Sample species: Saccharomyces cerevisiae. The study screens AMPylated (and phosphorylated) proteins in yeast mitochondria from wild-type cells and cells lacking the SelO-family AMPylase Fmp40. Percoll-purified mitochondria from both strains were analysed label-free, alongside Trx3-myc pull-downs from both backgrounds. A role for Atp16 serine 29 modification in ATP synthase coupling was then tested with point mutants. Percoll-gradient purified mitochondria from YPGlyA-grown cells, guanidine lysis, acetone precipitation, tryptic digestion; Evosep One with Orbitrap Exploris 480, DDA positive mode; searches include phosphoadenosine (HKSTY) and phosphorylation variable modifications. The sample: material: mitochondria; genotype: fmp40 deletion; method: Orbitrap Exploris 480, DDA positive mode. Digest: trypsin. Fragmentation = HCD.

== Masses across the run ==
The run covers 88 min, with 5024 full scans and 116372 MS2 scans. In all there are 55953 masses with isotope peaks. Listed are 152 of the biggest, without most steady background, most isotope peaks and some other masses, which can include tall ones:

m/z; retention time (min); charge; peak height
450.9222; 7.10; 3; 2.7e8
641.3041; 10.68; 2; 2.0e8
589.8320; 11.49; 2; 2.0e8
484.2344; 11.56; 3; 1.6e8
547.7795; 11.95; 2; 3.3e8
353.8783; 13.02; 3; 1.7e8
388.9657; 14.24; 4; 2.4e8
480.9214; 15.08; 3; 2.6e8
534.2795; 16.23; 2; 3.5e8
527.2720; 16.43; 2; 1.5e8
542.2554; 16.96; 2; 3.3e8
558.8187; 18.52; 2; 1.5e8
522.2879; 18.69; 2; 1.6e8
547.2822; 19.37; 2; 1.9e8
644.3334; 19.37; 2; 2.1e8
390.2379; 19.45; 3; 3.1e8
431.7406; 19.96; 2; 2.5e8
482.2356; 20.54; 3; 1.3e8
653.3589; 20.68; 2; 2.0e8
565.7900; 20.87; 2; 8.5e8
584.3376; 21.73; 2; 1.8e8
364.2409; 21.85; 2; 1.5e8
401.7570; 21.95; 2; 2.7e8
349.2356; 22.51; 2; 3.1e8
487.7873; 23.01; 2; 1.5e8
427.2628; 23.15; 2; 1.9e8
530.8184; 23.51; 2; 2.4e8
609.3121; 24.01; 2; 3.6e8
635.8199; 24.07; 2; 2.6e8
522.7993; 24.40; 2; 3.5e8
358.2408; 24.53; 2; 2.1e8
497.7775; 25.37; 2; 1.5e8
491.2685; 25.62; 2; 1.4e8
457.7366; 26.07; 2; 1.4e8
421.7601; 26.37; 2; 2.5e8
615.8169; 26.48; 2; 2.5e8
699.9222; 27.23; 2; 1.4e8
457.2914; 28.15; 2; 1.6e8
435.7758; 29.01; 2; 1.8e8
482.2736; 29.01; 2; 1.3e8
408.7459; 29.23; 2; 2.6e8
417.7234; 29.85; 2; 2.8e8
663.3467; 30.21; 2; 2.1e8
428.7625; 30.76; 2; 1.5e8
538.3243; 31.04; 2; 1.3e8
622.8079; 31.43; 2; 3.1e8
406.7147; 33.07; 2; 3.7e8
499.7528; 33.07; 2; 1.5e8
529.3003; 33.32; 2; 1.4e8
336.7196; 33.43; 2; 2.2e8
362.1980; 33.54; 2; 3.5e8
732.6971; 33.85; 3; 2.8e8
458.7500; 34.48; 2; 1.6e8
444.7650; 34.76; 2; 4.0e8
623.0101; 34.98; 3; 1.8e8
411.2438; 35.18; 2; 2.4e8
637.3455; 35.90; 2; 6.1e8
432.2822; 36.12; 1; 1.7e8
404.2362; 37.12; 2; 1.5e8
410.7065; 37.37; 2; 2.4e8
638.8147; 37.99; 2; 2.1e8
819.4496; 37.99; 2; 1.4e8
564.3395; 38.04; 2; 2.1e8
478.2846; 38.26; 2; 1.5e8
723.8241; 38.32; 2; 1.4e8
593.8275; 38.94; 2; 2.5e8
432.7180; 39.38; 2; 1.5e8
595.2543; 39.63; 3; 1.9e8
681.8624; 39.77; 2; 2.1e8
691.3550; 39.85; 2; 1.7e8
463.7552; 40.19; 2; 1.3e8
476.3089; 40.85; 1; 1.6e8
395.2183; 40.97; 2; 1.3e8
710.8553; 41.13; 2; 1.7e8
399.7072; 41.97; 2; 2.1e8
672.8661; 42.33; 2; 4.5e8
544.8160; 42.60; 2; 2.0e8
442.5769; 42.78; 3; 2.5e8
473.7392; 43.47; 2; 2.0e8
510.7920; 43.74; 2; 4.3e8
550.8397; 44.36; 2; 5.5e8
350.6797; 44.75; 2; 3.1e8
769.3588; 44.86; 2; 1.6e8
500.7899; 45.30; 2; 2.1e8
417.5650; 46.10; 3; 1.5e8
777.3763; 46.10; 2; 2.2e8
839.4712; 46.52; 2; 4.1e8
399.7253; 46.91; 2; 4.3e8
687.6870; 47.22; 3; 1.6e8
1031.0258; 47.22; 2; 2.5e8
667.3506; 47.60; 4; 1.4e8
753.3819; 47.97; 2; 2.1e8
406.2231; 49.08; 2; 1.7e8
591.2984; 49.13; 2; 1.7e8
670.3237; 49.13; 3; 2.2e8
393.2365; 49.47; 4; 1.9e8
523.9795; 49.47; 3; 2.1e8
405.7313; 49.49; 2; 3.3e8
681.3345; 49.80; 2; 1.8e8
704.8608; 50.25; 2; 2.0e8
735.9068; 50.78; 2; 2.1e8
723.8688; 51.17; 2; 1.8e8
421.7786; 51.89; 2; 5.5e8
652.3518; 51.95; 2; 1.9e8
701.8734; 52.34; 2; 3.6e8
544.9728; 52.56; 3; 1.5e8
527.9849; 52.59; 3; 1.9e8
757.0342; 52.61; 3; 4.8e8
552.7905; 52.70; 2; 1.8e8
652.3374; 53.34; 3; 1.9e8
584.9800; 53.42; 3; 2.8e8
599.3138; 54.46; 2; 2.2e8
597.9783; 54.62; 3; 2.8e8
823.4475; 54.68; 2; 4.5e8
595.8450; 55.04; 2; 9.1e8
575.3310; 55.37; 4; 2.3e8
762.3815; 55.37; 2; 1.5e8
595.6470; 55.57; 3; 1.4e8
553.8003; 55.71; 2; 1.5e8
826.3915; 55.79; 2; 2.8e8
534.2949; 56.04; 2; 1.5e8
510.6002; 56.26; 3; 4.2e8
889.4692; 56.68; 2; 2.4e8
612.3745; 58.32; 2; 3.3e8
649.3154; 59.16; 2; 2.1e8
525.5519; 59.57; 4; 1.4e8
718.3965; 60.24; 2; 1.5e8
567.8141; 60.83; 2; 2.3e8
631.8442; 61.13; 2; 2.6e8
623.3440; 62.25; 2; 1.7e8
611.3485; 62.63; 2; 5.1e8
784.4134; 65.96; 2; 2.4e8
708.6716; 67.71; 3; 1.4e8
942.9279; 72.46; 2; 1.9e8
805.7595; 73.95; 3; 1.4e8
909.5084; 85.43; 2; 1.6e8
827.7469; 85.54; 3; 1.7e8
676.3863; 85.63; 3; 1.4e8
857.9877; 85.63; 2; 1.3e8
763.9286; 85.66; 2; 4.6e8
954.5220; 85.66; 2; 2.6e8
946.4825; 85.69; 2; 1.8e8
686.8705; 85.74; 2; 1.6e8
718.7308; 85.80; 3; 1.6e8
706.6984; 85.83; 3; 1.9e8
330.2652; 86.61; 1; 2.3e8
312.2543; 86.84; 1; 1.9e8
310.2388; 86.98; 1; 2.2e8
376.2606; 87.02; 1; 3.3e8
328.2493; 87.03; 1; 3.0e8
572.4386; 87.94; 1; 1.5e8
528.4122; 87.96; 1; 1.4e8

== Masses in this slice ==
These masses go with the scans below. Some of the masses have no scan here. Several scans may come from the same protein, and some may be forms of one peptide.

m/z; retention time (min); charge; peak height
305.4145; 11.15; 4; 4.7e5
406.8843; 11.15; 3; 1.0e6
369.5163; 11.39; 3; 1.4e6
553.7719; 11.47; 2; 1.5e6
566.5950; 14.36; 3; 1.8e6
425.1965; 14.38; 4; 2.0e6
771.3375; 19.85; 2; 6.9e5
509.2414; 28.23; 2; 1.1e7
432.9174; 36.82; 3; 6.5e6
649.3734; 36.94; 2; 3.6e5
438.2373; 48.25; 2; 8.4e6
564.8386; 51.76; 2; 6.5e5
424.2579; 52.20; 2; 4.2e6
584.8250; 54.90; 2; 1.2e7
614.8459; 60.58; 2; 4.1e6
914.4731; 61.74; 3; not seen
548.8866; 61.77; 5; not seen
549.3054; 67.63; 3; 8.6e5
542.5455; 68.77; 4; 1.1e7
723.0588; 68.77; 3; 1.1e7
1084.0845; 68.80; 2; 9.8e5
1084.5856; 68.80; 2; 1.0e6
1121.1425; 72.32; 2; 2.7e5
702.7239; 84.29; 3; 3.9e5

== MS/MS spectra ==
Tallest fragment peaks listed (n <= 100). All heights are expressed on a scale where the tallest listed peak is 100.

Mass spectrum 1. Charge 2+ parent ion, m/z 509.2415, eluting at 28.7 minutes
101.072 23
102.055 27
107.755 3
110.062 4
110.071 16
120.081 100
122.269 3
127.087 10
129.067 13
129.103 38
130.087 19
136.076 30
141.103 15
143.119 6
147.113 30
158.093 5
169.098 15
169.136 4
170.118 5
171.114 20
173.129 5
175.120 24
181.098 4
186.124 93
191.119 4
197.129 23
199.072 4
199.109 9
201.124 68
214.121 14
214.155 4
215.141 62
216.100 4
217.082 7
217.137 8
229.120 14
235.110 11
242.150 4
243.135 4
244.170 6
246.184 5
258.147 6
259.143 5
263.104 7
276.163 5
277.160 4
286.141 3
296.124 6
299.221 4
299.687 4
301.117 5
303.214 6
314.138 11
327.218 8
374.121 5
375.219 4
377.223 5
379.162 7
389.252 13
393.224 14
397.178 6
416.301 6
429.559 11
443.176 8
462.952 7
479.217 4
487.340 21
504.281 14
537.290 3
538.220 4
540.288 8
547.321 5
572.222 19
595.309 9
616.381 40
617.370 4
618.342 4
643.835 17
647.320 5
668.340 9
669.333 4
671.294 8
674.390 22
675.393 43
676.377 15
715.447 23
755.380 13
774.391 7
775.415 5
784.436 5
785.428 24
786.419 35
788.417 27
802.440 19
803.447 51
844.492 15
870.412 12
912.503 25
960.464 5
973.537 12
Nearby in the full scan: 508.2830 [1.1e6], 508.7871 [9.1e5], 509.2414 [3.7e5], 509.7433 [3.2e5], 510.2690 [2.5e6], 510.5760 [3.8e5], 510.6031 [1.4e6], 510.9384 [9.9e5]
Best candidate: FDSQYMVK (prob. 99%)
Peak identities: 101.072 Imm-Q; 120.081 Imm-F; 129.103 y(1)-H2O; 130.087 y(1)-NH3; 136.076 Imm-Y; 147.113 y(1); 235.110 a(2); 246.184 y(2); 263.104 b(2); 377.223 y(3); 540.288 y(4); 668.340 y(5); 755.380 y(6); 870.412 y(7)
Another precursor seems to contribute: NVQGIDLTR/2 at m/z 508.28, with 175.120 y(1); 214.121 b(2); 389.252 y(3); 504.281 y(4); 674.390 y(6); 802.440 y(7)

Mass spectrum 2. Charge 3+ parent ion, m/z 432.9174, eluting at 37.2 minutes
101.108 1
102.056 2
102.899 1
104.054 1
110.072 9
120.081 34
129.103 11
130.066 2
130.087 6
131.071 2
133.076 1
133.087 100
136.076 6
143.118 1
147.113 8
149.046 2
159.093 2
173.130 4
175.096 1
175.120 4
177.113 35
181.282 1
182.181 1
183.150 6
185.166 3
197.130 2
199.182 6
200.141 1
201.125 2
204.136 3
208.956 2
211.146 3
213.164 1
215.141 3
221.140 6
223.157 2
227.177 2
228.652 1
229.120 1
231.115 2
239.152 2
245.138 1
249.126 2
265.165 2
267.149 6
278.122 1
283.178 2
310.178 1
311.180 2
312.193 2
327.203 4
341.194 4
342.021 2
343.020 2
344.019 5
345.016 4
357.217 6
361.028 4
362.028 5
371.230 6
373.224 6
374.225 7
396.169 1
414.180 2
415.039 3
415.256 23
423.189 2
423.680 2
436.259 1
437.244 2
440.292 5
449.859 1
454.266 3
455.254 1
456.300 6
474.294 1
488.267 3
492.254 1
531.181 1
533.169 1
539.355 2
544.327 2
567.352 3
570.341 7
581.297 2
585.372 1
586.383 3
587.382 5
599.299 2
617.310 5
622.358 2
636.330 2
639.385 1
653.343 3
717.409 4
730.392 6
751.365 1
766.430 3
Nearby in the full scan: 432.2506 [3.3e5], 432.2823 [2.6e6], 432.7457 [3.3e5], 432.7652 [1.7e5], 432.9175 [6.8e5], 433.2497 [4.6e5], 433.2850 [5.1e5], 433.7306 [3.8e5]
Best candidate: KDLPILEFHGK (prob. 99%)
Peak identities: 101.108 a(1); 102.056 Imm-E; 110.072 Imm-H; 120.081 Imm-F; 129.103 y(1)-H2O; 130.087 y(1)-NH3; 147.113 y(1); 204.136 y(2); 341.194 y(3); 357.217 b(3); 396.169 EFH-H2O internal; 414.180 EFH internal; 436.259 b(4)-H2O; 437.244 b(4)-NH3; 454.266 b(4); 488.267 y(4); 539.355 a(5); 567.352 b(5); 599.299 y(5)-H2O; 617.310 y(5); 730.392 y(6)

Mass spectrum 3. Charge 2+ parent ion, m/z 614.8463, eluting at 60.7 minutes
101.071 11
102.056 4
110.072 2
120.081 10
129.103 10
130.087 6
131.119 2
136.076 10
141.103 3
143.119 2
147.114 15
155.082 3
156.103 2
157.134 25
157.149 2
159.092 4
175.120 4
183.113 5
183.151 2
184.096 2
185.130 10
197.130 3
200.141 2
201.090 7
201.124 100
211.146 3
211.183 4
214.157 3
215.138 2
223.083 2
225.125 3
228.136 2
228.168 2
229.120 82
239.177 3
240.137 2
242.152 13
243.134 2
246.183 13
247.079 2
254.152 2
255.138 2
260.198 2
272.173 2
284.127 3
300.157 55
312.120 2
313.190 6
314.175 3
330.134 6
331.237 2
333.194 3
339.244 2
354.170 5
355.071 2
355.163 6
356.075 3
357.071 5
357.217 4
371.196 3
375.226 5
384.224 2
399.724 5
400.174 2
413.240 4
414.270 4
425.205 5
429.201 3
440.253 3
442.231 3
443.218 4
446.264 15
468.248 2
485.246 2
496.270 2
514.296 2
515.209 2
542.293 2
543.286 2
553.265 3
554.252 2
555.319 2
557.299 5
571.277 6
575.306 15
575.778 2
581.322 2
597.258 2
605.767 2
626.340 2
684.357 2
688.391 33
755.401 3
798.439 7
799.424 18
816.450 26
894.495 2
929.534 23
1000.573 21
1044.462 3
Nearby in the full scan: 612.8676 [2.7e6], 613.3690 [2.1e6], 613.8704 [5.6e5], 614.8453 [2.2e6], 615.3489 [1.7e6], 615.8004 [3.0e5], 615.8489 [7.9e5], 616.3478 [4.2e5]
Best candidate: DLALQIEAEVK (prob. 99%)
Peak identities: 101.071 Imm-Q; 102.056 Imm-E; 129.103 y(1)-H2O; 130.087 y(1)-NH3; 147.114 y(1); 157.134 LA-CO internal; 185.130 LA internal; 201.124 a(2); 214.157 LQ-CO internal; 225.125 IE-H2O internal; 229.120 b(2); 242.152 LQ internal; 243.134 IE internal; 246.183 y(2); 300.157 b(3); 312.120 EAE-H2O internal; 313.190 ALQ internal; 314.175 IEA internal; 330.134 EAE internal; 357.217 y(3)-H2O; 371.196 QIE internal; 375.226 y(3); 399.724 y(7)-H2O 2+; 413.240 b(4); 429.201 EAEV internal; 442.231 QIEA internal; 443.218 IEAE internal; 446.264 y(4); 557.299 y(5)-H2O; 575.306 y(5); 688.391 y(6); 798.439 y(7)-H2O; 799.424 y(7)-NH3; 816.450 y(7); 929.534 y(8); 1000.573 y(9)

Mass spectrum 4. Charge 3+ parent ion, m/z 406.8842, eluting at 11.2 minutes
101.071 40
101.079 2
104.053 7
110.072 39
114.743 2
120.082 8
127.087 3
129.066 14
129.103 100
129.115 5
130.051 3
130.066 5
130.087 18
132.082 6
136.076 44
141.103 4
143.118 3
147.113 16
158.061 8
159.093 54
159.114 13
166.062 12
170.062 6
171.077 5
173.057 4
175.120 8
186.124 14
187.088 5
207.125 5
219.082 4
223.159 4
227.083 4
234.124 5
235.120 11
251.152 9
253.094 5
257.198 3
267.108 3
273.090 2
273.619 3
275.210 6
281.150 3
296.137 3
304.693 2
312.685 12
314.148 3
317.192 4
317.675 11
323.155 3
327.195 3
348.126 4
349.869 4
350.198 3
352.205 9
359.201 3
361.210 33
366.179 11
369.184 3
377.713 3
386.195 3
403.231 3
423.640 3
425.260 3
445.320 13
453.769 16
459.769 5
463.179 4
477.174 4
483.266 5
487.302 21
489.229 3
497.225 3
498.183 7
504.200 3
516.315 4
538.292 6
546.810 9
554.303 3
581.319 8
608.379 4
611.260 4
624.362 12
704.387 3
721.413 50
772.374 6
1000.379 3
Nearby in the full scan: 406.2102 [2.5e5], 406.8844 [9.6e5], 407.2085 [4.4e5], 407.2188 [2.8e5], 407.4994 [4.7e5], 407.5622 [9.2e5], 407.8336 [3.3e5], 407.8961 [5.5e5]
Best candidate: IHDMNYGLKK (prob. 99%)
Peak identities: 104.053 Imm-M; 110.072 Imm-H; 129.103 y(1)-H2O; 130.087 y(1)-NH3; 136.076 Imm-Y; 147.113 y(1); 223.159 y(4) 2+; 251.152 b(2); 257.198 y(2)-H2O; 275.210 y(2); 304.693 y(5) 2+; 366.179 b(3); 445.320 y(4); 497.225 b(4); 608.379 y(5); 611.260 b(5)

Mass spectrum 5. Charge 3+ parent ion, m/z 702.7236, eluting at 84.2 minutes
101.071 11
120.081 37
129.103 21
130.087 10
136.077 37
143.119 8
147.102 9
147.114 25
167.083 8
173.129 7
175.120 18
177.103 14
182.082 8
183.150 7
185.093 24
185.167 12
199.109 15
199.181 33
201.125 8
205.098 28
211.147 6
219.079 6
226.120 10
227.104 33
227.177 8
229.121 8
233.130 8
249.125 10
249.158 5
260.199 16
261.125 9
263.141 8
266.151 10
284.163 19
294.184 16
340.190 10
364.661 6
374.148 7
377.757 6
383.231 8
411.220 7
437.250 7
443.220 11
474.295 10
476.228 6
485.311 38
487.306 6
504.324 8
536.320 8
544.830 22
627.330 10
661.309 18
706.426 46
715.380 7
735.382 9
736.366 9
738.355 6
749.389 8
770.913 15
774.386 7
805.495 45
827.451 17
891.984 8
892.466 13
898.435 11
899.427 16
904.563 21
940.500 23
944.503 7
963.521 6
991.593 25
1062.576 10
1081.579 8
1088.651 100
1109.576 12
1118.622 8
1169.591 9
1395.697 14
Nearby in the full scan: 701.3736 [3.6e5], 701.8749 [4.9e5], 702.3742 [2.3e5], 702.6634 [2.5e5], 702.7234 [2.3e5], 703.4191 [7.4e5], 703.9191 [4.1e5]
Best candidate: ILPEIASTYGVLLNDPQLK and a sodium ion in place of a proton (+21.982 Da), position not fixed by the fragments (prob. 90%)
Peak identities: 101.071 Imm-Q; 129.103 y(1)-H2O; 130.087 y(1)-NH3; 136.077 Imm-Y; 147.114 y(1); 199.181 a(2); 227.177 b(2); 260.199 y(2); 340.190 LPE internal; 485.311 y(4); 706.426 b(7)-H2O; 735.382 y(13) 2+; 736.366 y(6); 770.913 y(14) 2+; 827.451 y(15) 2+; 940.500 y(17) 2+; 1118.622 y(10)

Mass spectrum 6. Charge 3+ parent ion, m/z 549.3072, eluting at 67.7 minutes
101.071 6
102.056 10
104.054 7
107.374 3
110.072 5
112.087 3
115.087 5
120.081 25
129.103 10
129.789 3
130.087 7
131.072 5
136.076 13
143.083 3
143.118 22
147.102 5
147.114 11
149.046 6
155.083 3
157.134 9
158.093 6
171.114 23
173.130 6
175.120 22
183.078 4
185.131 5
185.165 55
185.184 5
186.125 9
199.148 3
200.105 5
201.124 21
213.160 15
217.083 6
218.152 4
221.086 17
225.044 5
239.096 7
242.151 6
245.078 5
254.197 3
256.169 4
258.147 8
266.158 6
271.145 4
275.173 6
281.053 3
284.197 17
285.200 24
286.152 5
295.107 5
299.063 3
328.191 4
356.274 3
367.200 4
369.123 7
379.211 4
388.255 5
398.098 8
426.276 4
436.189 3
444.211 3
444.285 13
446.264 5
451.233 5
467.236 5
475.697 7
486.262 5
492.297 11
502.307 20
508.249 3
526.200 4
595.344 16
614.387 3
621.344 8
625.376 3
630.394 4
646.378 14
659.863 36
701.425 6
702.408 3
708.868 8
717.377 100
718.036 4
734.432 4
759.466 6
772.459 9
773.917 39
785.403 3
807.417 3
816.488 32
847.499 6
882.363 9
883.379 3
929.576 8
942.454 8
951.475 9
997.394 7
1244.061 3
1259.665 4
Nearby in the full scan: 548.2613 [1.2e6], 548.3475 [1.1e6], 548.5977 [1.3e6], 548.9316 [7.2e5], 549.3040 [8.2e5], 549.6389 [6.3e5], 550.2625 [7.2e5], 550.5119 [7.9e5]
Best candidate: VLDEADRLLEIGFR (prob. 99%)
Peak identities: 102.056 Imm-E; 112.087 Imm-R-NH3; 120.081 Imm-F; 158.093 y(1)-NH3; 175.120 y(1); 185.165 a(2); 213.160 b(2); 328.191 b(3); 379.211 y(3); 492.297 y(4); 502.307 y(8) 2+; 595.344 y(10) 2+; 621.344 y(5); 659.863 y(11) 2+; 708.868 y(12)-NH3 2+; 717.377 y(12) 2+; 734.432 y(6); 773.917 y(13) 2+; 847.499 y(7)

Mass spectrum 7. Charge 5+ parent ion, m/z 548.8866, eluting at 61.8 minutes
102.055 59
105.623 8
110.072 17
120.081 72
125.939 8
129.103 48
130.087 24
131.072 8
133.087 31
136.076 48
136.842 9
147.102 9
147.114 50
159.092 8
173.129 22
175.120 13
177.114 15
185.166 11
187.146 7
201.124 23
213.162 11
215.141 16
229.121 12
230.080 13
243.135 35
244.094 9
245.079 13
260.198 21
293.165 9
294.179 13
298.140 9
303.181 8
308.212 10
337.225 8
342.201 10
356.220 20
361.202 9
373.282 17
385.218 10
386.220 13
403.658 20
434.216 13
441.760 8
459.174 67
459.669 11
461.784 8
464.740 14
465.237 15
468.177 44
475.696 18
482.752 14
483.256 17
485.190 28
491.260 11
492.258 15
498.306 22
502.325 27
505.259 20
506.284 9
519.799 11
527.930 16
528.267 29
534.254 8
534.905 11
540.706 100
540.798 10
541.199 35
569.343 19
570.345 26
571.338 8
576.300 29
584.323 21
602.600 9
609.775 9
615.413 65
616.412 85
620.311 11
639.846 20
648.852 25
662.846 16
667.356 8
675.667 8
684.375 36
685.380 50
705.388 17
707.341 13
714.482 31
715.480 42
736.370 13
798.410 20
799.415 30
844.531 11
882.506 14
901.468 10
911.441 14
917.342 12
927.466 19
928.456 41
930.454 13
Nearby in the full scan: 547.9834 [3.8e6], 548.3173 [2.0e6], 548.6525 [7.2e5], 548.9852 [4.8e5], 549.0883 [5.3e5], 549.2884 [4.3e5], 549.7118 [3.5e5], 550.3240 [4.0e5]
Best candidate: EDNSKEVTLDSLLEEGVLDKEIHK (prob. 90%)
Peak identities: 102.055 a(1); 110.072 Imm-H; 129.103 y(1)-H2O; 130.087 y(1)-NH3; 147.114 y(1); 245.079 b(2); 385.218 y(6) 2+; 441.760 y(7) 2+; 519.799 y(9) 2+; 584.323 y(10) 2+; 609.775 b(11) 2+; 639.846 y(11)-H2O 2+; 648.852 y(11) 2+; 705.388 y(12) 2+; 882.506 y(7)
Another precursor seems to contribute: IRDIADNEVIELLK/3 at m/z 547.65, with 260.198 y(2); 373.282 y(3); 498.306 b(4); 502.325 y(4); 569.343 b(5); 615.413 y(5); 684.375 b(6); 714.482 y(6); 798.410 b(7)

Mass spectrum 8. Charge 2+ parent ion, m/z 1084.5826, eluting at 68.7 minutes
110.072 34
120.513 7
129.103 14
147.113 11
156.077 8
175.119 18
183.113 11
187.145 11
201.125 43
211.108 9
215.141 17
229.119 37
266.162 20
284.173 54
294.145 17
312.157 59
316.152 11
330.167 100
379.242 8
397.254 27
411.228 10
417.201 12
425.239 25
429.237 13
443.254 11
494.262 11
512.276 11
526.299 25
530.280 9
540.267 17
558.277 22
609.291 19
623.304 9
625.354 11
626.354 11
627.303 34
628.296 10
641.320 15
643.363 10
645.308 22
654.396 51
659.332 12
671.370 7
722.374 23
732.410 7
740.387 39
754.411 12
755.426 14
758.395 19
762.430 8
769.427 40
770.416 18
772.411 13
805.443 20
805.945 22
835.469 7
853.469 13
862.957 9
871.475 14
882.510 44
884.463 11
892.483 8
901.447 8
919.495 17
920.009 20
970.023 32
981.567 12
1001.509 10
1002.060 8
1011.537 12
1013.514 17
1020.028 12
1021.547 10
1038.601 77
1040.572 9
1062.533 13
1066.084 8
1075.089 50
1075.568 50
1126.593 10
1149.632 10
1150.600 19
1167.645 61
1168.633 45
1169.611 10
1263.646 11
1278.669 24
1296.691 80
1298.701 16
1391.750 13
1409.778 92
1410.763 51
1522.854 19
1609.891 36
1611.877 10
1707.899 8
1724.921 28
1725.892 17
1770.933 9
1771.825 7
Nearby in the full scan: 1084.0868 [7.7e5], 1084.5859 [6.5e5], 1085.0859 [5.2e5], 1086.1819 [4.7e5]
Best candidate: EVTLDSLLEEGVLDKEIHK isolated at M+1 (prob. 99%)
Peak identities: 110.072 Imm-H; 129.103 y(1)-H2O; 147.113 y(1); 187.145 TL-CO internal; 201.125 a(2); 211.108 b(2)-H2O; 215.141 TL internal; 229.119 b(2); 266.162 y(2)-H2O; 284.173 y(2); 312.157 b(3)-H2O; 316.152 LDS internal; 330.167 b(3); 397.254 y(3); 417.201 TLDS internal; 425.239 b(4)-H2O; 429.237 VTLD internal; 443.254 b(4); 526.299 y(4); 530.280 a(5); 540.267 b(5)-H2O; 558.277 b(5); 627.303 b(6)-H2O; 645.308 b(6); 654.396 y(5); 740.387 b(7)-H2O; 758.395 b(7); 769.427 y(6); 805.443 y(14) 2+; 805.945 y(14) 2+ iso1; 853.469 b(8)-H2O; 862.957 y(15) 2+; 871.475 b(8); 882.510 y(7); 919.495 y(16) 2+; 970.023 y(17) 2+; 981.567 y(8); 1038.601 y(9); 1075.089 prec-H2O 2+; 1075.568 prec-NH3 2+; 1149.632 y(10)-H2O; 1150.600 y(10)-NH3; 1167.645 y(10); 1278.669 y(11)-H2O; 1296.691 y(11); 1391.750 y(12)-H2O; 1409.778 y(12); 1522.854 y(13); 1609.891 y(14); 1707.899 y(15)-NH3; 1724.921 y(15); 1770.933 b(16)

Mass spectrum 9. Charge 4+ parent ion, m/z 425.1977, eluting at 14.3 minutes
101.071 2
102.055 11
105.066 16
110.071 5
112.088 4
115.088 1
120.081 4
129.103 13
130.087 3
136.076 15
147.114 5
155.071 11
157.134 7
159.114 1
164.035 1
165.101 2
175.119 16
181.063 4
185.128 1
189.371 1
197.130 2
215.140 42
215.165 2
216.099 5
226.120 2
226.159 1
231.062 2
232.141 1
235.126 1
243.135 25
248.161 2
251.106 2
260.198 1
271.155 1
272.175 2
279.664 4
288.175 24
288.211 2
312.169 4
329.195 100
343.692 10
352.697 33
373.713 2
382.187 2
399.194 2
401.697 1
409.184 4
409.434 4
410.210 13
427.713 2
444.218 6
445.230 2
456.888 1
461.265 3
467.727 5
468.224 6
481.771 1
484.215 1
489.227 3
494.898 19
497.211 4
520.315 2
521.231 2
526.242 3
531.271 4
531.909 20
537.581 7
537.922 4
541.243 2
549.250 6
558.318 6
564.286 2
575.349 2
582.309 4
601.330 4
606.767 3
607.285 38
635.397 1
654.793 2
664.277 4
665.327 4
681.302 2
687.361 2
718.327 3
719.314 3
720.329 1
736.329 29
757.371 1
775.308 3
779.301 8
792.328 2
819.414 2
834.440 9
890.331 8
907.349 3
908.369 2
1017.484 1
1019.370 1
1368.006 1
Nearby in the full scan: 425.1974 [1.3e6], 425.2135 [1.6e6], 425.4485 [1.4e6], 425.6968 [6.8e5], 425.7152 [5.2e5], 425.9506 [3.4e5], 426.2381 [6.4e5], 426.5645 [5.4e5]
Best candidate: SQNRDYDDEPFRR (prob. 99%)
Peak identities: 101.071 Imm-Q; 102.055 Imm-E; 112.088 Imm-R-NH3; 120.081 Imm-F; 136.076 Imm-Y; 175.119 y(1); 216.099 b(2); 279.664 y(4)-NH3 2+; 288.175 y(4) 2+; 343.692 y(5)-H2O 2+; 352.697 y(5) 2+; 401.697 y(6)-NH3 2+; 410.210 y(6) 2+; 456.888 y(10) 3+; 461.265 y(3)-NH3; 467.727 y(7) 2+; 468.224 y(7) 2+ iso1; 494.898 y(11) 3+; 537.581 y(12) 3+; 549.250 y(8) 2+; 558.318 y(4)-NH3; 575.349 y(4); 606.767 y(9) 2+; 687.361 y(5)-NH3; 819.414 y(6)

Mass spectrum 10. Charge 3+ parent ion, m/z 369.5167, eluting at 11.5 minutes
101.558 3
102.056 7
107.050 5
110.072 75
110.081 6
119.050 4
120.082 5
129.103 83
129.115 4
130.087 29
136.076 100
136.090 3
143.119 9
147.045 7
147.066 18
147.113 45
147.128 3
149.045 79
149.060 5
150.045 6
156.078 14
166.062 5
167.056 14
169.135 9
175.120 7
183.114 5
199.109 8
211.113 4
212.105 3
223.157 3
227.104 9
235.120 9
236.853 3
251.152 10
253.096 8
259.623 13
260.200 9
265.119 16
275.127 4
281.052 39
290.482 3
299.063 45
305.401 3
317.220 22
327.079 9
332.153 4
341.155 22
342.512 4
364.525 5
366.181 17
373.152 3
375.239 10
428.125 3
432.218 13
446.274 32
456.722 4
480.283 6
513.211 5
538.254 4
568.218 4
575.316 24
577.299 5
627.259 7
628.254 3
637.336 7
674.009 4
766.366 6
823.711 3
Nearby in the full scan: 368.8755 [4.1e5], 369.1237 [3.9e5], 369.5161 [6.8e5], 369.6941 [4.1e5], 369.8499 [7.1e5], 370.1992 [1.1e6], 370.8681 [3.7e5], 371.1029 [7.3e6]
Relative to scan 4, the neutral mass is about 112.10 Da lighter. Shared peaks include that scan's b(2), b(3) and y(1).
Best candidate: IHDM[Oxidation]NYGLK (prob. 99%)
Peak identities: 110.072 Imm-H; 129.103 y(1)-H2O; 130.087 y(1)-NH3; 136.076 Imm-Y; 147.113 y(1); 223.157 a(2); 251.152 b(2); 260.200 y(2); 317.220 y(3); 366.181 b(3); 480.283 y(4); 513.211 b(4); 577.299 y(5)-NH3; 627.259 b(5)

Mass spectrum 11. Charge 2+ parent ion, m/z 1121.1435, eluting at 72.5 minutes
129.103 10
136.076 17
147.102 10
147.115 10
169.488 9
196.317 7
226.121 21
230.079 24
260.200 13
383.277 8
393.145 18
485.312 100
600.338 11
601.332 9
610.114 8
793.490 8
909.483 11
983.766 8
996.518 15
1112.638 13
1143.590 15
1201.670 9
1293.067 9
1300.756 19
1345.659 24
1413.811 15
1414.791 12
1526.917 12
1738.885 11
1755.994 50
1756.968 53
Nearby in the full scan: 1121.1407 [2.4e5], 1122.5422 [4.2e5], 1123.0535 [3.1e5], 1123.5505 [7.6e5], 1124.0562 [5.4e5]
Best candidate: RILPEIASTYGVLLNDPQLK isolated at M+1 (prob. 90%)
Peak identities: 129.103 y(1)-H2O; 136.076 Imm-Y; 147.115 y(1); 226.121 PQ internal; 230.079 ND internal; 260.200 y(2); 383.277 b(3); 485.312 y(4); 600.338 y(5); 601.332 b(11) 2+; 793.490 b(7); 1201.670 b(11); 1300.756 b(12); 1413.811 b(13); 1526.917 b(14); 1755.994 b(16)

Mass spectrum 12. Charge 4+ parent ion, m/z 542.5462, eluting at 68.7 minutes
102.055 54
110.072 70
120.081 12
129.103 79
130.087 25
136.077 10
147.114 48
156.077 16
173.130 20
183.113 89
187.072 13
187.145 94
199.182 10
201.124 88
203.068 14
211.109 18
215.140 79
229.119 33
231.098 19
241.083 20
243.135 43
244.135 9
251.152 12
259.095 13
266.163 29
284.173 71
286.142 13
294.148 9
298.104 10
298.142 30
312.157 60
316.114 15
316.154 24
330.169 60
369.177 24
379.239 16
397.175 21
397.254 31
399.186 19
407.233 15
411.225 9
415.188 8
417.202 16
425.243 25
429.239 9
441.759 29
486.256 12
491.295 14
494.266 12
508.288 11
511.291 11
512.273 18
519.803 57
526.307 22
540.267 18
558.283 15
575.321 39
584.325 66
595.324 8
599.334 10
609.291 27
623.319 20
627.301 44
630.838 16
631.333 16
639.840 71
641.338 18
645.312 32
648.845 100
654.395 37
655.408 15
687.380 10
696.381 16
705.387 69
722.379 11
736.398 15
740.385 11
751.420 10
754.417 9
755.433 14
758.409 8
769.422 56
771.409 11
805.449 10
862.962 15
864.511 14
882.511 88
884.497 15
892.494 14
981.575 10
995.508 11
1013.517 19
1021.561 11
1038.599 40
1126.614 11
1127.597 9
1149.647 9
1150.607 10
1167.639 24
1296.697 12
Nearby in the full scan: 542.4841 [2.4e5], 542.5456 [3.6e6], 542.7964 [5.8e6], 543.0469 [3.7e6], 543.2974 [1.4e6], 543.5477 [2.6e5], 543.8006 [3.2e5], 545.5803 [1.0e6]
Compared with scan 7, this peptide measures about 573.24 Da lighter. The peaks in common include scan 7's y(1), y(7), y(7) 2+, y(9) 2+, y(10) 2+, y(11) 2+ and y(12) 2+.
Best candidate: EVTLDSLLEEGVLDKEIHK (prob. 99%)
Peak identities: 102.055 a(1); 110.072 Imm-H; 129.103 y(1)-H2O; 130.087 y(1)-NH3; 147.114 y(1); 187.072 EG internal; 187.145 TL-CO internal; 201.124 a(2); 203.068 DS internal; 211.109 b(2)-H2O; 215.140 TL internal; 229.119 b(2); 231.098 EE-CO internal; 241.083 EE-H2O internal; 243.135 LE internal; 251.152 IH internal; 259.095 EE internal; 266.163 y(2)-H2O; 284.173 y(2); 286.142 EGV internal; 298.104 EEG-H2O internal; 298.142 LDS-H2O internal; 312.157 b(3)-H2O; 316.114 EEG internal; 316.154 LDS internal; 330.169 b(3); 397.254 y(3); 417.202 TLDS internal; 425.243 b(4)-H2O; 429.239 VTLD internal; 441.759 y(7) 2+; 486.256 LDKE internal; 491.295 y(8) 2+; 508.288 y(13) 3+; 511.291 y(9)-NH3 2+; 519.803 y(9) 2+; 526.307 y(4); 540.267 b(5)-H2O; 558.283 b(5); 575.321 y(10)-H2O 2+; 584.325 y(10) 2+; 627.301 b(6)-H2O; 639.840 y(11)-H2O 2+; 645.312 b(6); 648.845 y(11) 2+; 654.395 y(5); 696.381 y(12)-H2O 2+; 705.387 y(12) 2+; 740.385 b(7)-H2O; 751.420 y(6)-H2O; 769.422 y(6); 805.449 y(14) 2+; 862.962 y(15) 2+; 882.511 y(7); 981.575 y(8); 1021.561 y(9)-NH3; 1038.599 y(9); 1149.647 y(10)-H2O; 1150.607 y(10)-NH3; 1167.639 y(10); 1296.697 y(11)

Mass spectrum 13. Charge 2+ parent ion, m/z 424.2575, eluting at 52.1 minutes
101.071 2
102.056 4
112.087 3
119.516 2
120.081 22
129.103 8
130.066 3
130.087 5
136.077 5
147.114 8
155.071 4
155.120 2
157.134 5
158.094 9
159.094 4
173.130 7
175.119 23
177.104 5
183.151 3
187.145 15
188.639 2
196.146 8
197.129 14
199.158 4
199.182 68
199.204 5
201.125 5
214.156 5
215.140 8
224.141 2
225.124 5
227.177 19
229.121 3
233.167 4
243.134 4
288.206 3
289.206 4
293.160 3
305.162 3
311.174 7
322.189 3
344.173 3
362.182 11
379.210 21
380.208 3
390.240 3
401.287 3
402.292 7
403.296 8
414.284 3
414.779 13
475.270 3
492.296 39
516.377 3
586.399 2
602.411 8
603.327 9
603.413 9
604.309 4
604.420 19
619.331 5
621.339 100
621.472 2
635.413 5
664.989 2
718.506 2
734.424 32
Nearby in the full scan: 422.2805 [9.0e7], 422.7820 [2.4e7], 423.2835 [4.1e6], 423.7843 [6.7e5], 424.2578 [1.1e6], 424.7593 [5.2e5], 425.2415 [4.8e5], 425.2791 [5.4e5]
Compared with scan 6, this peptide measures about 798.40 Da lighter. Shared peaks include that scan's y(1), y(3), y(4), y(5) and y(6).
Best candidate: LLEIGFR (prob. 99%)
Peak identities: 102.056 Imm-E; 112.087 Imm-R-NH3; 120.081 Imm-F; 158.094 y(1)-NH3; 175.119 y(1); 199.182 a(2); 215.140 LE-CO internal; 225.124 LE-H2O internal; 227.177 b(2); 243.134 LE internal; 305.162 y(2)-NH3; 311.174 y(5) 2+; 322.189 y(2); 362.182 y(3)-NH3; 379.210 y(3); 475.270 y(4)-NH3; 492.296 y(4); 603.327 y(5)-H2O; 604.309 y(5)-NH3; 621.339 y(5); 734.424 y(6)

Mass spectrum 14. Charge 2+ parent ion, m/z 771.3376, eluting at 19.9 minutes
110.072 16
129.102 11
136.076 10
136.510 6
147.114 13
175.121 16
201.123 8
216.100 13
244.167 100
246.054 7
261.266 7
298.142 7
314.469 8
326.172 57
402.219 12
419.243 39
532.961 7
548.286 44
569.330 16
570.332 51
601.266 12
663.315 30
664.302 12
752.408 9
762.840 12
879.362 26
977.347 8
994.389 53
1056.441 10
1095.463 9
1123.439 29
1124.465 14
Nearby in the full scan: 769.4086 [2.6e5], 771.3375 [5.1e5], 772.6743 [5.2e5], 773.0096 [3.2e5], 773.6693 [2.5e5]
Against scan 9, the neutral mass is about 156.10 Da lighter. The peaks in common include scan 9's b(2) and y(1). Shifted by that mass: that scan's y(4) to 419.243 (y(3) here), y(6) to 663.315 (y(5) here).
Best candidate: SQNRDYDDEPFR (prob. 99%)
Peak identities: 136.076 Imm-Y; 175.121 y(1); 216.100 b(2); 402.219 y(3)-NH3; 419.243 y(3); 548.286 y(4); 601.266 b(5); 663.315 y(5); 879.362 b(7); 994.389 b(8); 1056.441 y(8); 1123.439 b(9)

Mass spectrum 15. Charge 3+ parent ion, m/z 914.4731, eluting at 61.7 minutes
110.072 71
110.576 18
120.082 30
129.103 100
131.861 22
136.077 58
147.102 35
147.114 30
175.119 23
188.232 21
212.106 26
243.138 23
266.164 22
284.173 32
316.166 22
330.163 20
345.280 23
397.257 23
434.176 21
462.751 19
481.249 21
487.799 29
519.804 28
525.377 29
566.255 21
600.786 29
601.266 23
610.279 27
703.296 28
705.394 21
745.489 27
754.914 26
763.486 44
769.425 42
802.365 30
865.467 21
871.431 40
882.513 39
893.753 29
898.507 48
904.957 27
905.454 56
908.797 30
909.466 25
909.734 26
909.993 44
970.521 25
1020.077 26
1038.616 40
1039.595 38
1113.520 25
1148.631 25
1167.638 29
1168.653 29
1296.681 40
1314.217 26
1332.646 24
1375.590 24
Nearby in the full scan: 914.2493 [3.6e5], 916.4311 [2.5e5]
Best candidate: EDNSKEVTLDSLLEEGVLDKEIHK isolated at M+1 (prob. 99%)
Peak identities: 110.072 Imm-H; 129.103 y(1)-H2O; 147.114 y(1); 266.164 y(2)-H2O; 284.173 y(2); 397.257 y(3); 519.804 y(9) 2+; 566.255 b(10) 2+; 600.786 b(11)-H2O 2+; 601.266 b(11)-NH3 2+; 703.296 b(6); 705.394 y(12) 2+; 769.425 y(6); 802.365 b(7); 865.467 y(7)-NH3; 871.431 b(16)-H2O 2+; 882.513 y(7); 1038.616 y(9); 1113.520 b(10)-H2O; 1167.638 y(10); 1296.681 y(11)

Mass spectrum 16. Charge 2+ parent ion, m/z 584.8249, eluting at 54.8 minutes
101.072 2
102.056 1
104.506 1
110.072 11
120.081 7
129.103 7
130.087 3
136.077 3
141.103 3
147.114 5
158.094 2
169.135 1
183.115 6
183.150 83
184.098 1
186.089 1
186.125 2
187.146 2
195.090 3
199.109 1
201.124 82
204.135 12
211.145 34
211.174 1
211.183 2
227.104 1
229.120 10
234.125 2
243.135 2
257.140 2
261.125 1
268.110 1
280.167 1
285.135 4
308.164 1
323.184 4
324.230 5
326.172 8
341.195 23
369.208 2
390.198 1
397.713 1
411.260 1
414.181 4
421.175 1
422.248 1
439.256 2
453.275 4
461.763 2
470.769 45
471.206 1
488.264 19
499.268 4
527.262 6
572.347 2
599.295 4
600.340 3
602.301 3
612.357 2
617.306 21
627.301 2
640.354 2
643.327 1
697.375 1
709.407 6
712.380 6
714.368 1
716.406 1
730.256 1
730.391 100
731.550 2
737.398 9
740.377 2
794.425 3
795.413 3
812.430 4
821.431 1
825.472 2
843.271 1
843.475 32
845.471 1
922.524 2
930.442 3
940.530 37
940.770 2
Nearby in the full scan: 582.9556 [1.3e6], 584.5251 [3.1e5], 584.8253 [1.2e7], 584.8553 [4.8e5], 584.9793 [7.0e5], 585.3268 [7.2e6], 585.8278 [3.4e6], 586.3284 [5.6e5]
Compared with scan 2, this peptide measures about 128.10 Da lighter. Shared peaks include scan 2's y(1), y(2), y(3), y(4), y(5) and y(6). Moved by the same mass: scan 2's b(3) to 229.120 (b(2) here), b(4) to 326.172 (b(3) here), b(5) to 439.256 (b(4) here).
Best candidate: DLPILEFHGK (prob. 99%)
Peak identities: 102.056 Imm-E; 110.072 Imm-H; 120.081 Imm-F; 129.103 y(1)-H2O; 130.087 y(1)-NH3; 147.114 y(1); 183.150 LP-CO internal; 186.125 y(2)-H2O; 195.090 HG internal; 201.124 a(2); 204.135 y(2); 211.145 LP internal; 229.120 b(2); 243.135 LE internal; 257.140 FH-CO internal; 285.135 FH internal; 308.164 b(3)-H2O; 323.184 y(3)-H2O; 324.230 LPI internal; 326.172 b(3); 341.195 y(3); 411.260 a(4); 414.181 EFH internal; 439.256 b(4); 453.275 PILE internal; 461.763 y(8)-H2O 2+; 470.769 y(8) 2+; 488.264 y(4); 527.262 LEFH internal; 599.295 y(5)-H2O; 600.340 PILEF internal; 617.306 y(5); 712.380 y(6)-H2O; 730.391 y(6); 737.398 PILEFH internal; 825.472 y(7)-H2O; 843.475 y(7); 922.524 y(8)-H2O; 940.530 y(8)

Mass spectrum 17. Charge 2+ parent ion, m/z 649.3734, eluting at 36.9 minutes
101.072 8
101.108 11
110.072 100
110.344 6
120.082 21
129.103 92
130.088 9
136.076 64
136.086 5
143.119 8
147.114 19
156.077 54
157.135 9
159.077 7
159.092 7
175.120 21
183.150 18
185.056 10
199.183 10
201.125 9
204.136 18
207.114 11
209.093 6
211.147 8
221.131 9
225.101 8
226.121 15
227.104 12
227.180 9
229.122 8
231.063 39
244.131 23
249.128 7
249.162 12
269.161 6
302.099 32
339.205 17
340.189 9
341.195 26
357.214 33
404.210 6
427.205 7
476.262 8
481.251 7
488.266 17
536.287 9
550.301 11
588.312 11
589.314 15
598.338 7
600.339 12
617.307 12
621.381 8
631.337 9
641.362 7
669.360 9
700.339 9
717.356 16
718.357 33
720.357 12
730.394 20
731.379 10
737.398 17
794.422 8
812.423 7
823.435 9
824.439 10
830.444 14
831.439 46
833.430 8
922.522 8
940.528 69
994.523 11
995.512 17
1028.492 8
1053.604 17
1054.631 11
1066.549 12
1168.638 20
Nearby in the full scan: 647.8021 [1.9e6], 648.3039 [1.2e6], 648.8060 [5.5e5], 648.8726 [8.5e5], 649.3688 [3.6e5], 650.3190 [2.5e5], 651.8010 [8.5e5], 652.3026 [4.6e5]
Best candidate: KDLPILEFHGK isolated at M+1 (prob. 99%)
Peak identities: 101.108 a(1); 110.072 Imm-H; 120.082 Imm-F; 129.103 y(1)-H2O; 130.088 y(1)-NH3; 147.114 y(1); 204.136 y(2); 226.121 b(2)-H2O; 227.104 b(2)-NH3; 244.131 b(2); 339.205 b(3)-H2O; 340.189 b(3)-NH3; 341.195 y(3); 357.214 b(3); 488.266 y(4); 600.339 PILEF internal; 617.307 y(5); 730.394 y(6); 737.398 PILEFH internal; 922.522 y(8)-H2O; 940.528 y(8); 1053.604 y(9); 1168.638 y(10)

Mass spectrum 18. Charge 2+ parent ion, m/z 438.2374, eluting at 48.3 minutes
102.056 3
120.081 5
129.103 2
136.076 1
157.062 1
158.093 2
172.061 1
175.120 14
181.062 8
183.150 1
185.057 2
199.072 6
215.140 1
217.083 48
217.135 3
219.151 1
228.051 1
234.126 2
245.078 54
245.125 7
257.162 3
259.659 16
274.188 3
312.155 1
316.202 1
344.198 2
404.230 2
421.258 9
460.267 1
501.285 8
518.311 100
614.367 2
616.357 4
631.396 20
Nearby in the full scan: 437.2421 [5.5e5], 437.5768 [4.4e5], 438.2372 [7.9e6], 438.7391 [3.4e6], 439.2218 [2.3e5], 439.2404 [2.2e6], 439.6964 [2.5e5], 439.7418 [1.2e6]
Best candidate: DELPFVR (prob. 99%)
Peak identities: 102.056 Imm-E; 120.081 Imm-F; 158.093 y(1)-NH3; 175.120 y(1); 217.083 a(2); 245.078 b(2); 257.162 y(2)-NH3; 259.659 y(4) 2+; 274.188 y(2); 316.202 y(5) 2+; 344.198 PFV internal; 404.230 y(3)-NH3; 421.258 y(3); 501.285 y(4)-NH3; 518.311 y(4); 614.367 y(5)-NH3; 631.396 y(5)

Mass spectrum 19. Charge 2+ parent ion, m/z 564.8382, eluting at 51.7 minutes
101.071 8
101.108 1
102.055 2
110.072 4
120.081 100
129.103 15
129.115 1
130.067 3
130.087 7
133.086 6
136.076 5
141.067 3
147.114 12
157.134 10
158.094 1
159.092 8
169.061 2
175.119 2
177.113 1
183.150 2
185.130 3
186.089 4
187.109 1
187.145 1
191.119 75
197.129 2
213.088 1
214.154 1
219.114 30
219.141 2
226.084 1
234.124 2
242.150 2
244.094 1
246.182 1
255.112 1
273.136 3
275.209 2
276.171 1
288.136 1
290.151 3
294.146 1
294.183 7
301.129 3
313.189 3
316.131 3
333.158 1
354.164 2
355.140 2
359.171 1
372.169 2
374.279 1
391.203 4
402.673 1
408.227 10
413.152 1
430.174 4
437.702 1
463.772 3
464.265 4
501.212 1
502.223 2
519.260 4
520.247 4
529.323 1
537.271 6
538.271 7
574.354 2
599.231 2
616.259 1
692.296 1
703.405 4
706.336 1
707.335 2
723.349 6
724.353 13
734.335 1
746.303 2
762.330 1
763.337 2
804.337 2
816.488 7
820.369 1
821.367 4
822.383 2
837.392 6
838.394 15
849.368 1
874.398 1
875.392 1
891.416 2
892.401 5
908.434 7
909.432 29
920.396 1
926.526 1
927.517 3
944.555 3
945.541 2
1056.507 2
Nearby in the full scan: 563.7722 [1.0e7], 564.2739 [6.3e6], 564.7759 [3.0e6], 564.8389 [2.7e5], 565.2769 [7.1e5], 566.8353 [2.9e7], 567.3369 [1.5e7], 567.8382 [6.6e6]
Best candidate: ALQIEAEVKK (prob. 90%)
Peak identities: 101.071 Imm-Q; 101.108 Imm-K; 102.055 Imm-E; 129.103 y(1)-H2O; 130.087 y(1)-NH3; 147.114 y(1); 157.134 a(2); 185.130 b(2); 275.209 y(2); 313.189 b(3); 374.279 y(3); 463.772 y(8)-H2O 2+; 464.265 y(8)-NH3 2+; 529.323 y(9) 2+; 574.354 y(5); 703.405 y(6); 816.488 y(7); 927.517 y(8)-NH3; 944.555 y(8)

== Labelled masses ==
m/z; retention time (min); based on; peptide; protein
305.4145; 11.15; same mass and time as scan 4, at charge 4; IHDMNYGLKK; MSS116
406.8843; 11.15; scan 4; IHDMNYGLKK; MSS116
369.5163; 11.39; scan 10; IHDM[Oxidation]NYGLK; MSS116
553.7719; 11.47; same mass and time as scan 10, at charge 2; IHDM[Oxidation]NYGLK; MSS116
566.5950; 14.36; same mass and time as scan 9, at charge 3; SQNRDYDDEPFRR; MSS116
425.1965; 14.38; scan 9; SQNRDYDDEPFRR; MSS116
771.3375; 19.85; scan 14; SQNRDYDDEPFR; MSS116
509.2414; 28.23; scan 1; FDSQYMVK; MSS116
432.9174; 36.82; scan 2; KDLPILEFHGK; MSS116
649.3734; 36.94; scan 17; KDLPILEFHGK isolated at M+1; MSS116
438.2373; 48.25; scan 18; DELPFVR; MSS116
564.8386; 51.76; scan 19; ALQIEAEVKK; MSS116
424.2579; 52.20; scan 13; LLEIGFR; MSS116
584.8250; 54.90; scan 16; DLPILEFHGK; MSS116
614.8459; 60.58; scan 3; DLALQIEAEVK; MSS116
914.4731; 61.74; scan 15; EDNSKEVTLDSLLEEGVLDKEIHK isolated at M+1; MSS116
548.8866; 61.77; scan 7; EDNSKEVTLDSLLEEGVLDKEIHK; MSS116
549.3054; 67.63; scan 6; VLDEADRLLEIGFR; MSS116
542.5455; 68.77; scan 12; EVTLDSLLEEGVLDKEIHK; MSS116
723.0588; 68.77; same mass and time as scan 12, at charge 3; EVTLDSLLEEGVLDKEIHK; MSS116
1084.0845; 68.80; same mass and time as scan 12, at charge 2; EVTLDSLLEEGVLDKEIHK; MSS116
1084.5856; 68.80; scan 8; EVTLDSLLEEGVLDKEIHK isolated at M+1; MSS116
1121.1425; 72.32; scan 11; RILPEIASTYGVLLNDPQLK isolated at M+1; MSS116
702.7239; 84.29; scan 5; ILPEIASTYGVLLNDPQLK + a sodium ion in place of a proton (+21.982 Da) (site open); MSS116

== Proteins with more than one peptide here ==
- Scans 1, 2, 3, 4, 5, 6, 7, 8, 9, 10, 11, 12, 13, 14, 15, 16, 17, 18 and 19: 16 peptides of ATP-dependent RNA helicase MSS116, mitochondrial (MSS116, P15424). These scans cover residues 96-119, 175-182, 191-212, 265-278, 399-409, 483-489, 550-569 and 627-639 of its 664 residues.